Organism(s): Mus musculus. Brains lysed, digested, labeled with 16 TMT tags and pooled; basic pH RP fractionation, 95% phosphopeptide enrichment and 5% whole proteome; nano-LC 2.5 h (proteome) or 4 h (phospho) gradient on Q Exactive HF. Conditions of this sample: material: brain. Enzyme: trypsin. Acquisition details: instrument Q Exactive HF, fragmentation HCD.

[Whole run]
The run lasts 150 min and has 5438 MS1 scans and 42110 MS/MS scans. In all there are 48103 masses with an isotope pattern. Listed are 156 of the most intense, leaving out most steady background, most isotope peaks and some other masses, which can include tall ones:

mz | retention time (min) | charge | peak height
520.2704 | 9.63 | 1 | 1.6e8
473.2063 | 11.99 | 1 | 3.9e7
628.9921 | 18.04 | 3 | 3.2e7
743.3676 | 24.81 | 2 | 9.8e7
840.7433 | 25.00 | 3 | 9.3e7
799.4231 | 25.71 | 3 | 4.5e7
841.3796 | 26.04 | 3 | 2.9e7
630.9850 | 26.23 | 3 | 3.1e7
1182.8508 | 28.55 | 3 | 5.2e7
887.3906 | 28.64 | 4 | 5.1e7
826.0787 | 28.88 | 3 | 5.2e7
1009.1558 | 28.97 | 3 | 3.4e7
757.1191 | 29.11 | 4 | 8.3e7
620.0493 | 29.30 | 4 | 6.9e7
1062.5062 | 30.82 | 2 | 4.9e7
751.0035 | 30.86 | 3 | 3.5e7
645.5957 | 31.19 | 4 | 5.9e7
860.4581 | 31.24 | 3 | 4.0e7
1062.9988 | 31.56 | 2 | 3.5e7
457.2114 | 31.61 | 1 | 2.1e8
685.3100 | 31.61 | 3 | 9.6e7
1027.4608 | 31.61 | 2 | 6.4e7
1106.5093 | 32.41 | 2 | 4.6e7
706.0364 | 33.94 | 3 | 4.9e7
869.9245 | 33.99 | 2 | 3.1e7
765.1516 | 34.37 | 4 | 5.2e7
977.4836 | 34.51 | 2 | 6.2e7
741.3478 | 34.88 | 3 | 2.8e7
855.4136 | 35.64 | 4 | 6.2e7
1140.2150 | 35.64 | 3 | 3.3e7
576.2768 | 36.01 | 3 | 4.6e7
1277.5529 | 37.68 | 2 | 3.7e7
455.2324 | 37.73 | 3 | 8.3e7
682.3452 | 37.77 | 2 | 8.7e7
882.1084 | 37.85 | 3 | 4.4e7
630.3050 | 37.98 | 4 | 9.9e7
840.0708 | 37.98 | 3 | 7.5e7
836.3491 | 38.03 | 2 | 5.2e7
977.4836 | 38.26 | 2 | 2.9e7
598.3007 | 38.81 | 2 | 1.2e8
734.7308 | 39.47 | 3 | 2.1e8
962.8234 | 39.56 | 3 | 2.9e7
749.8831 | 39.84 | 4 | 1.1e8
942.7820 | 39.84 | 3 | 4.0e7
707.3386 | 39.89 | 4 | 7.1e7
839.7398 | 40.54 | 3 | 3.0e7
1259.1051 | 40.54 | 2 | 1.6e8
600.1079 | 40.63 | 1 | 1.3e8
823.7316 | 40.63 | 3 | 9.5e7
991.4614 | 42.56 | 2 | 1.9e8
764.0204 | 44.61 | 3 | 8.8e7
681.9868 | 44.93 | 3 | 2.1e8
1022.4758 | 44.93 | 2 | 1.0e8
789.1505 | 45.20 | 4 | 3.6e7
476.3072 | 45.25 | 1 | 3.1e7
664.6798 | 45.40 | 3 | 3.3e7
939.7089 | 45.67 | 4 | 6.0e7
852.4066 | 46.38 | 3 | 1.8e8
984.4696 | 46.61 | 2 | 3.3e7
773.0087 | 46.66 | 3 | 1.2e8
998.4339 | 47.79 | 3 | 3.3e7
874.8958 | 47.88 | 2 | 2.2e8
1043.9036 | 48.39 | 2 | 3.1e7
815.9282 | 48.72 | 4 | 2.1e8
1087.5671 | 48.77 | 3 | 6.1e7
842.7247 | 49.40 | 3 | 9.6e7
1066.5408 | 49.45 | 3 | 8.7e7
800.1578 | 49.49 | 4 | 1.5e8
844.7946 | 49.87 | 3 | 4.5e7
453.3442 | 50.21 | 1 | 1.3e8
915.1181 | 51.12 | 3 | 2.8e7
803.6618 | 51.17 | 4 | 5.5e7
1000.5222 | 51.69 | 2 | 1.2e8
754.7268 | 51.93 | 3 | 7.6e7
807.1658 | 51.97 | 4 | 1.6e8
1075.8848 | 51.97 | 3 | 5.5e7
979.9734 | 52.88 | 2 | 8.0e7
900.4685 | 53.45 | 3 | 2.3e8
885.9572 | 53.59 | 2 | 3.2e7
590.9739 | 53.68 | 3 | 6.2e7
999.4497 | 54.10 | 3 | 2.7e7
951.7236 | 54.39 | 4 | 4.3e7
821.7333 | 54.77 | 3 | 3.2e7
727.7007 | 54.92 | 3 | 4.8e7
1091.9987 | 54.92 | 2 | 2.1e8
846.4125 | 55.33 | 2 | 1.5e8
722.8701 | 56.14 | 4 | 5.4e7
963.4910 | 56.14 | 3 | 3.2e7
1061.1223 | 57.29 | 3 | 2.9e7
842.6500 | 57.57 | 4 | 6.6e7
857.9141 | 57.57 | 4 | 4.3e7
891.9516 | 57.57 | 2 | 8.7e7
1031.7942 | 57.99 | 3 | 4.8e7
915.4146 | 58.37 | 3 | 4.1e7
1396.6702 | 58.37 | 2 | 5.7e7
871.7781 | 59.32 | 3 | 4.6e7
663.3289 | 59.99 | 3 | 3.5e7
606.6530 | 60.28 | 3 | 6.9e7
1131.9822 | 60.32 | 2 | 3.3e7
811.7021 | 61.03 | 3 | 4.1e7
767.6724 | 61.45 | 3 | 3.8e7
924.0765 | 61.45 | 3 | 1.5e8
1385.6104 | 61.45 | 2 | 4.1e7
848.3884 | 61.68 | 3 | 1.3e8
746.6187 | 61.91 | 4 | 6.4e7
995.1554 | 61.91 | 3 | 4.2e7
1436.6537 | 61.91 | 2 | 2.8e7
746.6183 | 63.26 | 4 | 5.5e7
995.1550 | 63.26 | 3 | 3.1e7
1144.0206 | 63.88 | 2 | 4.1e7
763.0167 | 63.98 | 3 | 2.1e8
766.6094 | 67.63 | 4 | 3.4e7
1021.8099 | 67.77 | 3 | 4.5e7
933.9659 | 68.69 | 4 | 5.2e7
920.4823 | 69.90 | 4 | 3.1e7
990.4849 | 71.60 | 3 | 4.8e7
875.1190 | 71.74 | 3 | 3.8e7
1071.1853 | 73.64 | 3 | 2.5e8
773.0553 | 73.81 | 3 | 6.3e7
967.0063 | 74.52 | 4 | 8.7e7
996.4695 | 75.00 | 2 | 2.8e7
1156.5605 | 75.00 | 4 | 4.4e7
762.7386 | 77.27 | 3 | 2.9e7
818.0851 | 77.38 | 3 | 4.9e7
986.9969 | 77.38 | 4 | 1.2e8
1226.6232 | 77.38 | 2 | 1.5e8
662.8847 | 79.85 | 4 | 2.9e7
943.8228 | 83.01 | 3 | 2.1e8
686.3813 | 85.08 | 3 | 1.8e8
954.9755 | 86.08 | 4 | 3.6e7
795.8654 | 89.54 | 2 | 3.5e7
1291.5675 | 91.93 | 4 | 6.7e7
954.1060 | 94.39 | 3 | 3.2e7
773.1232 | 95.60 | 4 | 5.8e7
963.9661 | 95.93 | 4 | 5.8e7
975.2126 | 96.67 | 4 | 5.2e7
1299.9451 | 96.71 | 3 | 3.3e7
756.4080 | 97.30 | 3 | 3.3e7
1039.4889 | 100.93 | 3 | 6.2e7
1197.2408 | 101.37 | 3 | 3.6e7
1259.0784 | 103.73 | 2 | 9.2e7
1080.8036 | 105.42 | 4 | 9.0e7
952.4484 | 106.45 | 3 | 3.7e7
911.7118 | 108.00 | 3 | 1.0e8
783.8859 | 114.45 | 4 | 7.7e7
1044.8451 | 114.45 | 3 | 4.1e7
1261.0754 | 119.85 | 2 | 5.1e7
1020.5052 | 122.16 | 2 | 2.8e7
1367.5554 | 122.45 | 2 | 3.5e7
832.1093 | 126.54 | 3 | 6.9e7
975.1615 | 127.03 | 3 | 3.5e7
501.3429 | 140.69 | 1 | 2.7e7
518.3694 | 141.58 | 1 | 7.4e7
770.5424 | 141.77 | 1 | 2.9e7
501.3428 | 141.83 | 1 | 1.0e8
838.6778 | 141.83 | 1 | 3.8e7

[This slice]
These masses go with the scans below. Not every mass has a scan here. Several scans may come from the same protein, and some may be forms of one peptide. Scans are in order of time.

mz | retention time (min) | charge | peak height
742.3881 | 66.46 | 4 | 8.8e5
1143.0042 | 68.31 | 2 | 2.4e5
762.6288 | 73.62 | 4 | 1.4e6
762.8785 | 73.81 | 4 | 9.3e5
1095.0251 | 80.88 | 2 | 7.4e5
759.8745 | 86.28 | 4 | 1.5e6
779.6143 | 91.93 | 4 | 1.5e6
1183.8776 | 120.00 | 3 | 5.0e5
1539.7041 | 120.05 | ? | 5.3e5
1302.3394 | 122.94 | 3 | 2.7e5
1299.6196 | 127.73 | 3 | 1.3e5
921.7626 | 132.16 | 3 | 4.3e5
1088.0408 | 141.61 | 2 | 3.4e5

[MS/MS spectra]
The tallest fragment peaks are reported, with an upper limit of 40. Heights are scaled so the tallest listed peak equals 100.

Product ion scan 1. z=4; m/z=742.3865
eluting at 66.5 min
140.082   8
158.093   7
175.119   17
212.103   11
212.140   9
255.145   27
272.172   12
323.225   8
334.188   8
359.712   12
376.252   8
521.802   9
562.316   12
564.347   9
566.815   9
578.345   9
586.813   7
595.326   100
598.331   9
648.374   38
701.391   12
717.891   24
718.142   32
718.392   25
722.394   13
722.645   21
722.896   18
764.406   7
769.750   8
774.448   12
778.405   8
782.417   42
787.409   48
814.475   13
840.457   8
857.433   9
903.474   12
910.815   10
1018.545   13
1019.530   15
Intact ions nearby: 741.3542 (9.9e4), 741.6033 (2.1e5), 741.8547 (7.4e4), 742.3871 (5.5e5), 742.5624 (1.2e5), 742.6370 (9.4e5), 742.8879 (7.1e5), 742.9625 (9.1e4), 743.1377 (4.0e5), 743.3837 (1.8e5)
Matches:
#1 [TMTpro]-AADRLPNLAS[Phospho]PSAEGPPRPSPGTAPR: very strong
From: Target of Myb1 membrane trafficking protein (Tom1, O88746)
Ions assigned: 158.09 y1-NH3; 175.12 y1; 212.10 PN internal; 255.15 y2-NH3; 272.17 y2; 359.71 b4^2+; 376.25 b1; 521.80 b7^2+; 562.32 b3; 566.82 y11^2+; 578.35 b8^2+; 586.81 y12-NH3^2+; 595.33 y12^2+; 598.33 y6; 648.37 b10-H3PO4^2+; 701.39 b4-NH3; 717.89 precursor-H3PO4^4+; 718.14 precursor-H3PO4^4+ isotope; 718.39 precursor-H3PO4^4+ 2nd isotope; 764.41 y8-H2O; 778.41 y16-H2O^2+; 782.42 y8; 787.41 y16^2+; 814.48 b5-NH3; 840.46 b14-H3PO4^2+; 857.43 y18-H3PO4^2+; 1018.55 y10-NH3; 1019.53 y21-H3PO4^2+

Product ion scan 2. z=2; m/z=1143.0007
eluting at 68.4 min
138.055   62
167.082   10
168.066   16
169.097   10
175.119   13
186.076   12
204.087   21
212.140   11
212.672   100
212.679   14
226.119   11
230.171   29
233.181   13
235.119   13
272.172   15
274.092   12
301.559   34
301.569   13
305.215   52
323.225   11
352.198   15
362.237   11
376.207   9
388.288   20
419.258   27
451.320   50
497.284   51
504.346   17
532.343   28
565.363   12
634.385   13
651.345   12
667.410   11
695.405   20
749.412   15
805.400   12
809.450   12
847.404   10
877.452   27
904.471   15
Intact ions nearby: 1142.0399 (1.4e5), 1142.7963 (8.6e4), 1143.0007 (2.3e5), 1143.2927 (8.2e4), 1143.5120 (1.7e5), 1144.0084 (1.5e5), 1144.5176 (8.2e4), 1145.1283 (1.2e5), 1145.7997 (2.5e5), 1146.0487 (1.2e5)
Matches:
#1 [TMTpro]-GGLYNS[Phospho]M[Oxidation]DSLDS[Phospho]NK[TMTpro]: moderate
#2 [TMTpro]-GGLYNSM[Oxidation]DS[Phospho]LDS[Phospho]NK[TMTpro]: very weak
From: Disks large-associated protein 2 (Dlgap2, Q8BJ42)
Ions assigned, assuming the first: 305.22 tag ion; 362.24 b1; 419.26 b2; 451.32 y1; 504.35 a3; 532.34 b3; 565.36 y2; 634.39 y3-H3PO4; 667.41 a4; 695.41 b4; 749.41 y4-H3PO4; 809.45 b5

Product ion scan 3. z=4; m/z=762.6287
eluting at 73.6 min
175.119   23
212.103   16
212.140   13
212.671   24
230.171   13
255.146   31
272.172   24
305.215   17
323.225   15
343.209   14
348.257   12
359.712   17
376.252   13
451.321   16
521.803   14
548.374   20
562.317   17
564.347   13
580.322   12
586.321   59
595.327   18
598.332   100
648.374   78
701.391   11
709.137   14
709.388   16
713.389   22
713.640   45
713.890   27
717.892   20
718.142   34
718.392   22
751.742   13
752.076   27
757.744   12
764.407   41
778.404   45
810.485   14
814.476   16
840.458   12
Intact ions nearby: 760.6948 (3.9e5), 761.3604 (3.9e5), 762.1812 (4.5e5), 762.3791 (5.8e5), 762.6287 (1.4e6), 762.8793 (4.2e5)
Matches:
#1 [TMTpro]-AADRLPNLAS[Phospho]PSAEGPPRPS[Phospho]PGTAPR isolated at M+1: strong
From: Target of Myb1 membrane trafficking protein (Tom1, O88746)
Ions assigned: 175.12 y1; 212.10 PN internal; 255.15 y2-NH3; 272.17 y2; 305.22 tag ion; 343.21 y3; 348.26 a1; 359.71 b4^2+; 376.25 b1; 521.80 b7^2+; 562.32 b3; 580.32 y6-H2O; 586.32 y12-H3PO4^2+; 598.33 y6; 648.37 b10-H3PO4^2+; 701.39 b4-NH3; 764.41 y8-H3PO4; 778.40 y16-H3PO4^2+; 814.48 b5-NH3; 840.46 b14-H3PO4^2+

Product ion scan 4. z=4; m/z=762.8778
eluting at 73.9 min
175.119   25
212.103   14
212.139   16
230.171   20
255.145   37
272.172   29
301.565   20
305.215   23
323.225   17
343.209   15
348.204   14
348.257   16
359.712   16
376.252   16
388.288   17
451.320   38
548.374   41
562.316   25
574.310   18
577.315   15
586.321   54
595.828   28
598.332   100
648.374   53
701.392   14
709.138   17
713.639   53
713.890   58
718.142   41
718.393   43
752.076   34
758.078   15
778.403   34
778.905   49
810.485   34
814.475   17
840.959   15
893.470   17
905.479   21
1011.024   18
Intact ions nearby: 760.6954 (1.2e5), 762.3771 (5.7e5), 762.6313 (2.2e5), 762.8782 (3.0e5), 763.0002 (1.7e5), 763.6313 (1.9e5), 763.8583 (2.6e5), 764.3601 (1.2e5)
Matches:
#1 [TMTpro]-AADRLPNLAS[Phospho]PSAEGPPRPS[Phospho]PGTAPR isolated at M+2: strong
From: Target of Myb1 membrane trafficking protein (Tom1, O88746)
Ions assigned: 175.12 y1; 255.15 y2-NH3; 272.17 y2; 305.22 tag ion; 343.21 y3; 348.26 a1; 359.71 b4^2+; 376.25 b1; 562.32 b3; 586.32 y12-H3PO4^2+; 598.33 y6; 648.37 b10-H3PO4^2+; 701.39 b4-NH3; 778.40 y16-H3PO4^2+; 778.91 y16-H3PO4^2+ isotope; 814.48 b5-NH3

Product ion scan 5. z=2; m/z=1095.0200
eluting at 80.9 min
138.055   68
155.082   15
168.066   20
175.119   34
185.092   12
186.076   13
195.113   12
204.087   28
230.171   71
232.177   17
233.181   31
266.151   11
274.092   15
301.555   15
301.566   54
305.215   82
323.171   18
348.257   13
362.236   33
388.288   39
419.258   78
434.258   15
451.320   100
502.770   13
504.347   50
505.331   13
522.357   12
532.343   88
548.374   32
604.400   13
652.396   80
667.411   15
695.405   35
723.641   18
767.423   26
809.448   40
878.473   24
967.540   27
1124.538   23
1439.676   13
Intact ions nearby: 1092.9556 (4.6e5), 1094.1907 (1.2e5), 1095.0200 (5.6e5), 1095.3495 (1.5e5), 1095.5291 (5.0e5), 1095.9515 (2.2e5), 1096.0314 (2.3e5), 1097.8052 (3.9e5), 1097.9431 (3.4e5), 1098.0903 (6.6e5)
Matches:
#1 [TMTpro]-GGLYNS[Phospho]MDSLDSNK[TMTpro]: strong
From: Disks large-associated protein 2 (Dlgap2, Q8BJ42)
Ions assigned: 305.22 tag ion; 362.24 b1; 419.26 b2; 451.32 y1; 504.35 a3; 532.34 b3; 652.40 y3; 667.41 a4; 695.41 b4; 767.42 y4; 809.45 b5; 878.47 b6-H3PO4; 967.54 y6; 1124.54 b8-H3PO4; 1439.68 b11-H3PO4

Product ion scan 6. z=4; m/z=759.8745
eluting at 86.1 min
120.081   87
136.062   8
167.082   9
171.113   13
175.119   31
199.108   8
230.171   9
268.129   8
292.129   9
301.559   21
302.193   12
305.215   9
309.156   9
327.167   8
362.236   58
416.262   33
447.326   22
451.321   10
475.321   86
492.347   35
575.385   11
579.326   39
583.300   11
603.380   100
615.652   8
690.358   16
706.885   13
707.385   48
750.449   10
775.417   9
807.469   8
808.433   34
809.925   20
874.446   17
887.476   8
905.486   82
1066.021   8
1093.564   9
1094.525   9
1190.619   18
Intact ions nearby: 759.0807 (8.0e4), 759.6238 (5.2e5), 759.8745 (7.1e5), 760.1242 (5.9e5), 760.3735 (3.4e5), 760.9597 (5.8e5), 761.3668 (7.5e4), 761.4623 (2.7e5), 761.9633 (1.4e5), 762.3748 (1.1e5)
Matches:
#1 [TMTpro]-GLQFGSSFQRHS[Phospho]EPSTPTQYGALR isolated at M+1: moderate
#2 [TMTpro]-GLQFGS[Phospho]SFQRHSEPSTPTQYGALR isolated at M+1: very weak
#3 [TMTpro]-GLQFGSS[Phospho]FQRHSEPSTPTQYGALR isolated at M+1: very weak
From: Disks large-associated protein 2 (Dlgap2, Q8BJ42)
Ions assigned, assuming the first: 120.08 imm(F); 171.11 TP-CO internal; 175.12 y1; 199.11 TP internal; 292.13 QY internal; 305.22 tag ion; 309.16 PTQ-H2O internal; 327.17 PTQ internal; 362.24 b1; 416.26 y4; 447.33 a2; 475.32 b2; 575.39 a3; 579.33 y5; 603.38 b3; 690.36 y6-NH3; 706.89 b10^2+; 707.39 y6; 750.45 b4; 775.42 b11^2+; 807.47 b5; 808.43 y7; 809.93 b12-H3PO4^2+; 874.45 b13-H3PO4^2+; 887.48 y8-H2O; 905.49 y8; 1093.56 y10; 1094.53 y20-H3PO4^2+; 1190.62 y11

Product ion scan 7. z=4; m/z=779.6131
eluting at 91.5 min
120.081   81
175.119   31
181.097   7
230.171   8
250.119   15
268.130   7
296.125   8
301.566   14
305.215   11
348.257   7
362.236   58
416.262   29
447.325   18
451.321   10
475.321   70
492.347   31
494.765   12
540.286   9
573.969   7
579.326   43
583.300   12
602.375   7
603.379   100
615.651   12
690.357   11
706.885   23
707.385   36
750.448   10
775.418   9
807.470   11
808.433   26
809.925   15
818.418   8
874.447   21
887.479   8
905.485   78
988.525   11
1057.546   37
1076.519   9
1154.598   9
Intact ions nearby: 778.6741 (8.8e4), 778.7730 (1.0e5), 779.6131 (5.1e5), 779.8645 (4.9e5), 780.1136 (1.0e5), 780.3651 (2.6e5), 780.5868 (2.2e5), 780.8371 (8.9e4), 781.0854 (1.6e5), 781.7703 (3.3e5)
Matches:
#1 [TMTpro]-GLQFGSSFQRHS[Phospho]EPST[Phospho]PTQYGALR: moderate
#2 [TMTpro]-GLQFGS[Phospho]SFQRHSEPST[Phospho]PTQYGALR: very weak
#3 [TMTpro]-GLQFGSS[Phospho]FQRHSEPST[Phospho]PTQYGALR: very weak
From: Disks large-associated protein 2 (Dlgap2, Q8BJ42)
Ions assigned, assuming the first: 120.08 imm(F); 175.12 y1; 305.22 tag ion; 362.24 b1; 416.26 y4; 447.33 a2; 475.32 b2; 494.77 y9-H3PO4^2+; 579.33 y5; 603.38 b3; 690.36 y6-NH3; 706.89 b10^2+; 707.39 y6; 750.45 b4; 775.42 b11^2+; 807.47 b5; 808.43 y7; 809.93 b12-H3PO4^2+; 874.45 b13-H3PO4^2+; 887.48 y8-H2O; 905.49 y8; 988.53 y9-H3PO4

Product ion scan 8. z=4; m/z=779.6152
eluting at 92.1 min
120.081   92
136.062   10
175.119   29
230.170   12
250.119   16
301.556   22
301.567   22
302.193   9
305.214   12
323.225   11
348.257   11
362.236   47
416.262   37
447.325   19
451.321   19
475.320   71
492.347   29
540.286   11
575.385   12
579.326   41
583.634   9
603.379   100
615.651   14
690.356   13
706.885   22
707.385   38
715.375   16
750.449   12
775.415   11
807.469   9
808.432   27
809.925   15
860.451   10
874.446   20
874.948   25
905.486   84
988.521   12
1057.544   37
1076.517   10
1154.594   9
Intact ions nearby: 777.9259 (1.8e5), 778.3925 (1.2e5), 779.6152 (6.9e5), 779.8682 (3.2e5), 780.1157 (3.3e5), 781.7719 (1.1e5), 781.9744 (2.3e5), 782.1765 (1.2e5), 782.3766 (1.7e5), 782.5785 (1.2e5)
Matches:
#1 [TMTpro]-GLQFGSSFQRHS[Phospho]EPST[Phospho]PTQYGALR: moderate
#2 [TMTpro]-GLQFGS[Phospho]SFQRHSEPST[Phospho]PTQYGALR: very weak
#3 [TMTpro]-GLQFGSS[Phospho]FQRHSEPST[Phospho]PTQYGALR: very weak
From: Disks large-associated protein 2 (Dlgap2, Q8BJ42)
Ions assigned, assuming the first: 120.08 imm(F); 175.12 y1; 305.21 tag ion; 362.24 b1; 416.26 y4; 447.33 a2; 475.32 b2; 575.39 a3; 579.33 y5; 603.38 b3; 690.36 y6-NH3; 706.89 b10^2+; 707.39 y6; 750.45 b4; 775.42 b11^2+; 807.47 b5; 808.43 y7; 809.93 b12-H3PO4^2+; 874.45 b13-H3PO4^2+; 874.95 b13-H3PO4^2+ isotope; 905.49 y8; 988.52 y9-H3PO4

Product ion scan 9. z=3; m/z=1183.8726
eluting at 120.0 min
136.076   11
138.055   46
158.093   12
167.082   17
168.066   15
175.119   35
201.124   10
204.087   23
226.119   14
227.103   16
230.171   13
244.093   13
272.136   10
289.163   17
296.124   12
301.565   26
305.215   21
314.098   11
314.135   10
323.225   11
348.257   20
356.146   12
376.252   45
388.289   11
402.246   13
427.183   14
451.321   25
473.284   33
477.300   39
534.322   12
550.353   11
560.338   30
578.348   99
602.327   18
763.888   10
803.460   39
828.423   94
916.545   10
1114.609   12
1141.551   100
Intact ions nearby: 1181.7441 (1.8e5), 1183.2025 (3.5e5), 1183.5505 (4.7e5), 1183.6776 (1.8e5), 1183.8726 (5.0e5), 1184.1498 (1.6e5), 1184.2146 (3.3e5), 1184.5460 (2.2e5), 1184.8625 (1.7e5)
Matches:
#1 [TMTpro]-ATTPQLT[Phospho]DVSEDLDQQS[Phospho]LPSEPEEALNR isolated at M+2: weak
#2 [TMTpro]-ATTPQLT[Phospho]DVS[Phospho]EDLDQQSLPSEPEEALNR isolated at M+2: very weak
#3 [TMTpro]-ATTPQLT[Phospho]DVS[Phospho]EDLDQ[Deamidated]QSLPSEPEEALNR isolated at M+1: very weak
#4 [TMTpro]-ATTPQLT[Phospho]DVS[Phospho]EDLDQQ[Deamidated]SLPSEPEEALNR isolated at M+1: very weak
From: Reticulophagy regulator 2 (Retreg2, Q6NS82)
Ions assigned, assuming the first: 158.09 y1-NH3; 175.12 y1; 226.12 PQ internal; 227.10 EP internal; 244.09 DQ internal; 272.14 y2-NH3; 289.16 y2; 296.12 PSE-H2O internal; 305.22 tag ion; 314.14 PSE internal; 348.26 a1; 356.15 EPE internal; 376.25 b1; 402.25 y3; 427.18 PEEA internal; 473.28 y4; 477.30 b2; 550.35 a3; 560.34 b3-H2O; 578.35 b3; 602.33 y5; 803.46 b5; 828.42 y7; 916.55 b6; 1114.61 b8-H3PO4; 1141.55 y10

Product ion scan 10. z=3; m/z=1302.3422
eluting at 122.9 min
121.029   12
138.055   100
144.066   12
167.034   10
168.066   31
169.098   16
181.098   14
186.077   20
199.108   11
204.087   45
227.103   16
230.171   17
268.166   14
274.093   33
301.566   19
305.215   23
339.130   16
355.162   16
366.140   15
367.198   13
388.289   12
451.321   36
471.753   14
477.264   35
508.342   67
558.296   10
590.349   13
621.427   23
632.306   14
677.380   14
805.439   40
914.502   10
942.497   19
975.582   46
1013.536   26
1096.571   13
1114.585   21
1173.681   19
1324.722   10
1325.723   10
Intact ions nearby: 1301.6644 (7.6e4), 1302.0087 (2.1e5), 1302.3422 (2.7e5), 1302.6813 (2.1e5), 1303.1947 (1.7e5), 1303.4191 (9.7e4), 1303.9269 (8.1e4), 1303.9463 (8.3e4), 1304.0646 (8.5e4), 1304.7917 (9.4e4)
Matches:
#1 [TMTpro]-GDLSQHATPLPT[Phospho]PAVLPGDSPIT[Phospho]PTPEQIGK[TMTpro] isolated at M+2: very weak
#2 [TMTpro]-GDLSQHATPLPT[Phospho]PAVLPGDS[Phospho]PITPTPEQIGK[TMTpro] isolated at M+2: very weak
#3 [TMTpro]-GDLSQHATPLPTPAVLPGDS[Phospho]PIT[Phospho]PTPEQIGK[TMTpro] isolated at M+2: very weak
From: Target of Myb1 membrane trafficking protein (Tom1, O88746)
Ions assigned, assuming the first: 169.10 PA internal; 181.10 TP-H2O internal; 199.11 TP internal; 227.10 PE internal; 268.17 PAV internal; 305.22 tag ion; 355.16 PEQ internal; 451.32 y1; 471.75 b6^2+; 477.26 b2; 508.34 y2; 590.35 b3; 621.43 y3; 677.38 b4; 805.44 b5; 914.50 a6; 942.50 b6; 975.58 y6; 1013.54 b7; 1096.57 b8-H2O; 1114.59 b8; 1173.68 y8; 1324.72 b10; 1325.72 b10 isotope

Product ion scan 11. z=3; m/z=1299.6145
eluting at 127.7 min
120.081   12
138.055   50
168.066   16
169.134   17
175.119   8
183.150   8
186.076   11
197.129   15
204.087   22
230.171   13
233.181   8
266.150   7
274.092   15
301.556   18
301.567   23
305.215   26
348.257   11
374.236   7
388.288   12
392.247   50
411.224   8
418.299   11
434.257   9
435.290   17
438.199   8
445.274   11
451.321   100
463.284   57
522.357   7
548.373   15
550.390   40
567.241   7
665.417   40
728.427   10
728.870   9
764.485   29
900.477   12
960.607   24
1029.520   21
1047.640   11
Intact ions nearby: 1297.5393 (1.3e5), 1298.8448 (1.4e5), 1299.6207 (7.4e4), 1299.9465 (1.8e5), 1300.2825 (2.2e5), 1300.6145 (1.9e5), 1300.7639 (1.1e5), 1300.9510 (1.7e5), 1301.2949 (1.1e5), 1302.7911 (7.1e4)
Matches:
#1 [TMTpro]-SAPPAGDEPLAETES[Phospho]ES[Phospho]EAELAGFSPVVDVK[TMTpro]: very weak
#2 [TMTpro]-SAPPAGDEPLAETESES[Phospho]EAELAGFS[Phospho]PVVDVK[TMTpro]: very weak
#3 [TMTpro]-SAPPAGDEPLAETES[Phospho]ESEAELAGFS[Phospho]PVVDVK[TMTpro]: very weak
#4 [TMTpro]-SAPPAGDEPLAET[Phospho]ESES[Phospho]EAELAGFSPVVDVK[TMTpro]: very weak
From: Reticulophagy regulator 2 (Retreg2, Q6NS82), if the peptide is right
Ions assigned, assuming the first: 120.08 imm(F); 169.13 PV-CO internal; 197.13 PV internal; 266.15 APP internal; 305.22 tag ion; 374.24 y4-NH3^2+; 392.25 b1; 411.22 EPLA internal; 435.29 a2; 438.20 PPAGD internal; 445.27 b2-H2O; 451.32 y1; 463.28 b2; 550.39 y2; 567.24 PPAGDE internal; 665.42 y3; 728.43 b5; 764.49 y4; 900.48 b7; 960.61 y6; 1029.52 b8; 1047.64 y7

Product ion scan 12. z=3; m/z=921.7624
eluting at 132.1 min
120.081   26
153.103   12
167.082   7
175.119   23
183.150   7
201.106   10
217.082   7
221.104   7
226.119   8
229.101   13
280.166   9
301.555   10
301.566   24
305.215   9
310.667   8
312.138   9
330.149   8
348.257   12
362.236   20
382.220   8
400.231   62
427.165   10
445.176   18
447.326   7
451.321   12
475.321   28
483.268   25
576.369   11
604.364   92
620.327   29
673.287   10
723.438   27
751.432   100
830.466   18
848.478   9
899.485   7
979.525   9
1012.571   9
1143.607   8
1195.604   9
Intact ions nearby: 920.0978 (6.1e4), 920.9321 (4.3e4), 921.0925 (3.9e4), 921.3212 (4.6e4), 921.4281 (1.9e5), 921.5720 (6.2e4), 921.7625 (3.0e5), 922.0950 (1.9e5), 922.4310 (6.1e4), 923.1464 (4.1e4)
Matches:
#1 [TMTpro]-GLEFPMTDLDMLS[Phospho]PIHT[Phospho]PQR isolated at M+1: strong
From: Target of Myb1 membrane trafficking protein (Tom1, O88746)
Ions assigned: 120.08 imm(F); 175.12 y1; 201.11 PM-CO internal; 217.08 TD internal; 226.12 PQ internal; 229.10 PM internal; 305.22 tag ion; 310.67 y5-H3PO4^2+; 312.14 PMT-H2O internal; 330.15 PMT internal; 362.24 b1; 382.22 y3-H2O; 400.23 y3; 445.18 PMTD internal; 447.33 a2; 475.32 b2; 483.27 y4-H3PO4; 576.37 a3; 604.36 b3; 620.33 y5-H3PO4; 673.29 PMTDLD internal; 723.44 a4; 751.43 b4; 848.48 b5; 979.53 b6; 1195.60 b8

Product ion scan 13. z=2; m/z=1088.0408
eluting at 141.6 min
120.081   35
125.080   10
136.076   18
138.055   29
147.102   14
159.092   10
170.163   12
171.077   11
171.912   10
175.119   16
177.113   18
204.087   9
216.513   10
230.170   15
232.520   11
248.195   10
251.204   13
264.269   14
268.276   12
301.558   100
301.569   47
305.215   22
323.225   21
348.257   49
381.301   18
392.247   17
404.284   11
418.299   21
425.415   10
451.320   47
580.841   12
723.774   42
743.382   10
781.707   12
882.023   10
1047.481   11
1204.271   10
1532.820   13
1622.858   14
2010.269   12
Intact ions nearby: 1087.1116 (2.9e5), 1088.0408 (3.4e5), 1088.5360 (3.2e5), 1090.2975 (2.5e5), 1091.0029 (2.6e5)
Matches: no reliable match

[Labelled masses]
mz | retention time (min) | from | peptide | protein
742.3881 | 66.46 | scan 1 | [TMTpro]-AADRLPNLAS[Phospho]PSAEGPPRPSPGTAPR | Tom1
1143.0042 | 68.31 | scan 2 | [TMTpro]-GGLYNS[Phospho]M[Oxidation]DSLDS[Phospho]NK[TMTpro] (site uncertain) | Dlgap2
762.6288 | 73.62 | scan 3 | [TMTpro]-AADRLPNLAS[Phospho]PSAEGPPRPS[Phospho]PGTAPR isolated at M+1 | Tom1
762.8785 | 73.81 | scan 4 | [TMTpro]-AADRLPNLAS[Phospho]PSAEGPPRPS[Phospho]PGTAPR isolated at M+2 | Tom1
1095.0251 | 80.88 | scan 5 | [TMTpro]-GGLYNS[Phospho]MDSLDSNK[TMTpro] | Dlgap2
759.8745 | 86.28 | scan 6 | [TMTpro]-GLQFGSSFQRHS[Phospho]EPSTPTQYGALR isolated at M+1 (site uncertain) | Dlgap2
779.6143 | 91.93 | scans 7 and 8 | [TMTpro]-GLQFGSSFQRHS[Phospho]EPST[Phospho]PTQYGALR (site uncertain) | Dlgap2
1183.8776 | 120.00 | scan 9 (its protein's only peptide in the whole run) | [TMTpro]-ATTPQLT[Phospho]DVSEDLDQQS[Phospho]LPSEPEEALNR isolated at M+2 (modification uncertain) | Retreg2 (rests on one peptide)
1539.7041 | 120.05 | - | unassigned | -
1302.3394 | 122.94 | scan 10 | [TMTpro]-GDLSQHATPLPT[Phospho]PAVLPGDSPIT[Phospho]PTPEQIGK[TMTpro] isolated at M+2 (site uncertain) | Tom1
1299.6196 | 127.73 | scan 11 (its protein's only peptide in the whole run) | [TMTpro]-SAPPAGDEPLAETES[Phospho]ES[Phospho]EAELAGFSPVVDVK[TMTpro] (only a guess) | Retreg2, if the peptide is right (rests on one peptide)
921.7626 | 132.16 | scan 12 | [TMTpro]-GLEFPMTDLDMLS[Phospho]PIHT[Phospho]PQR isolated at M+1 | Tom1
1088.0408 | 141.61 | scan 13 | unassigned | -

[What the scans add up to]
- Scans 1, 3, 4, 10 and 12: 3 peptides of Target of Myb1 membrane trafficking protein (Tom1, O88746). These scans cover residues 148-167, 189-219 and 453-478 of its 492 residues.
- Scans 2, 5, 6, 7 and 8: 2 peptides of Disks large-associated protein 2 (Dlgap2, Q8BJ42). These scans cover residues 662-675 and 800-823 of its 1059 residues.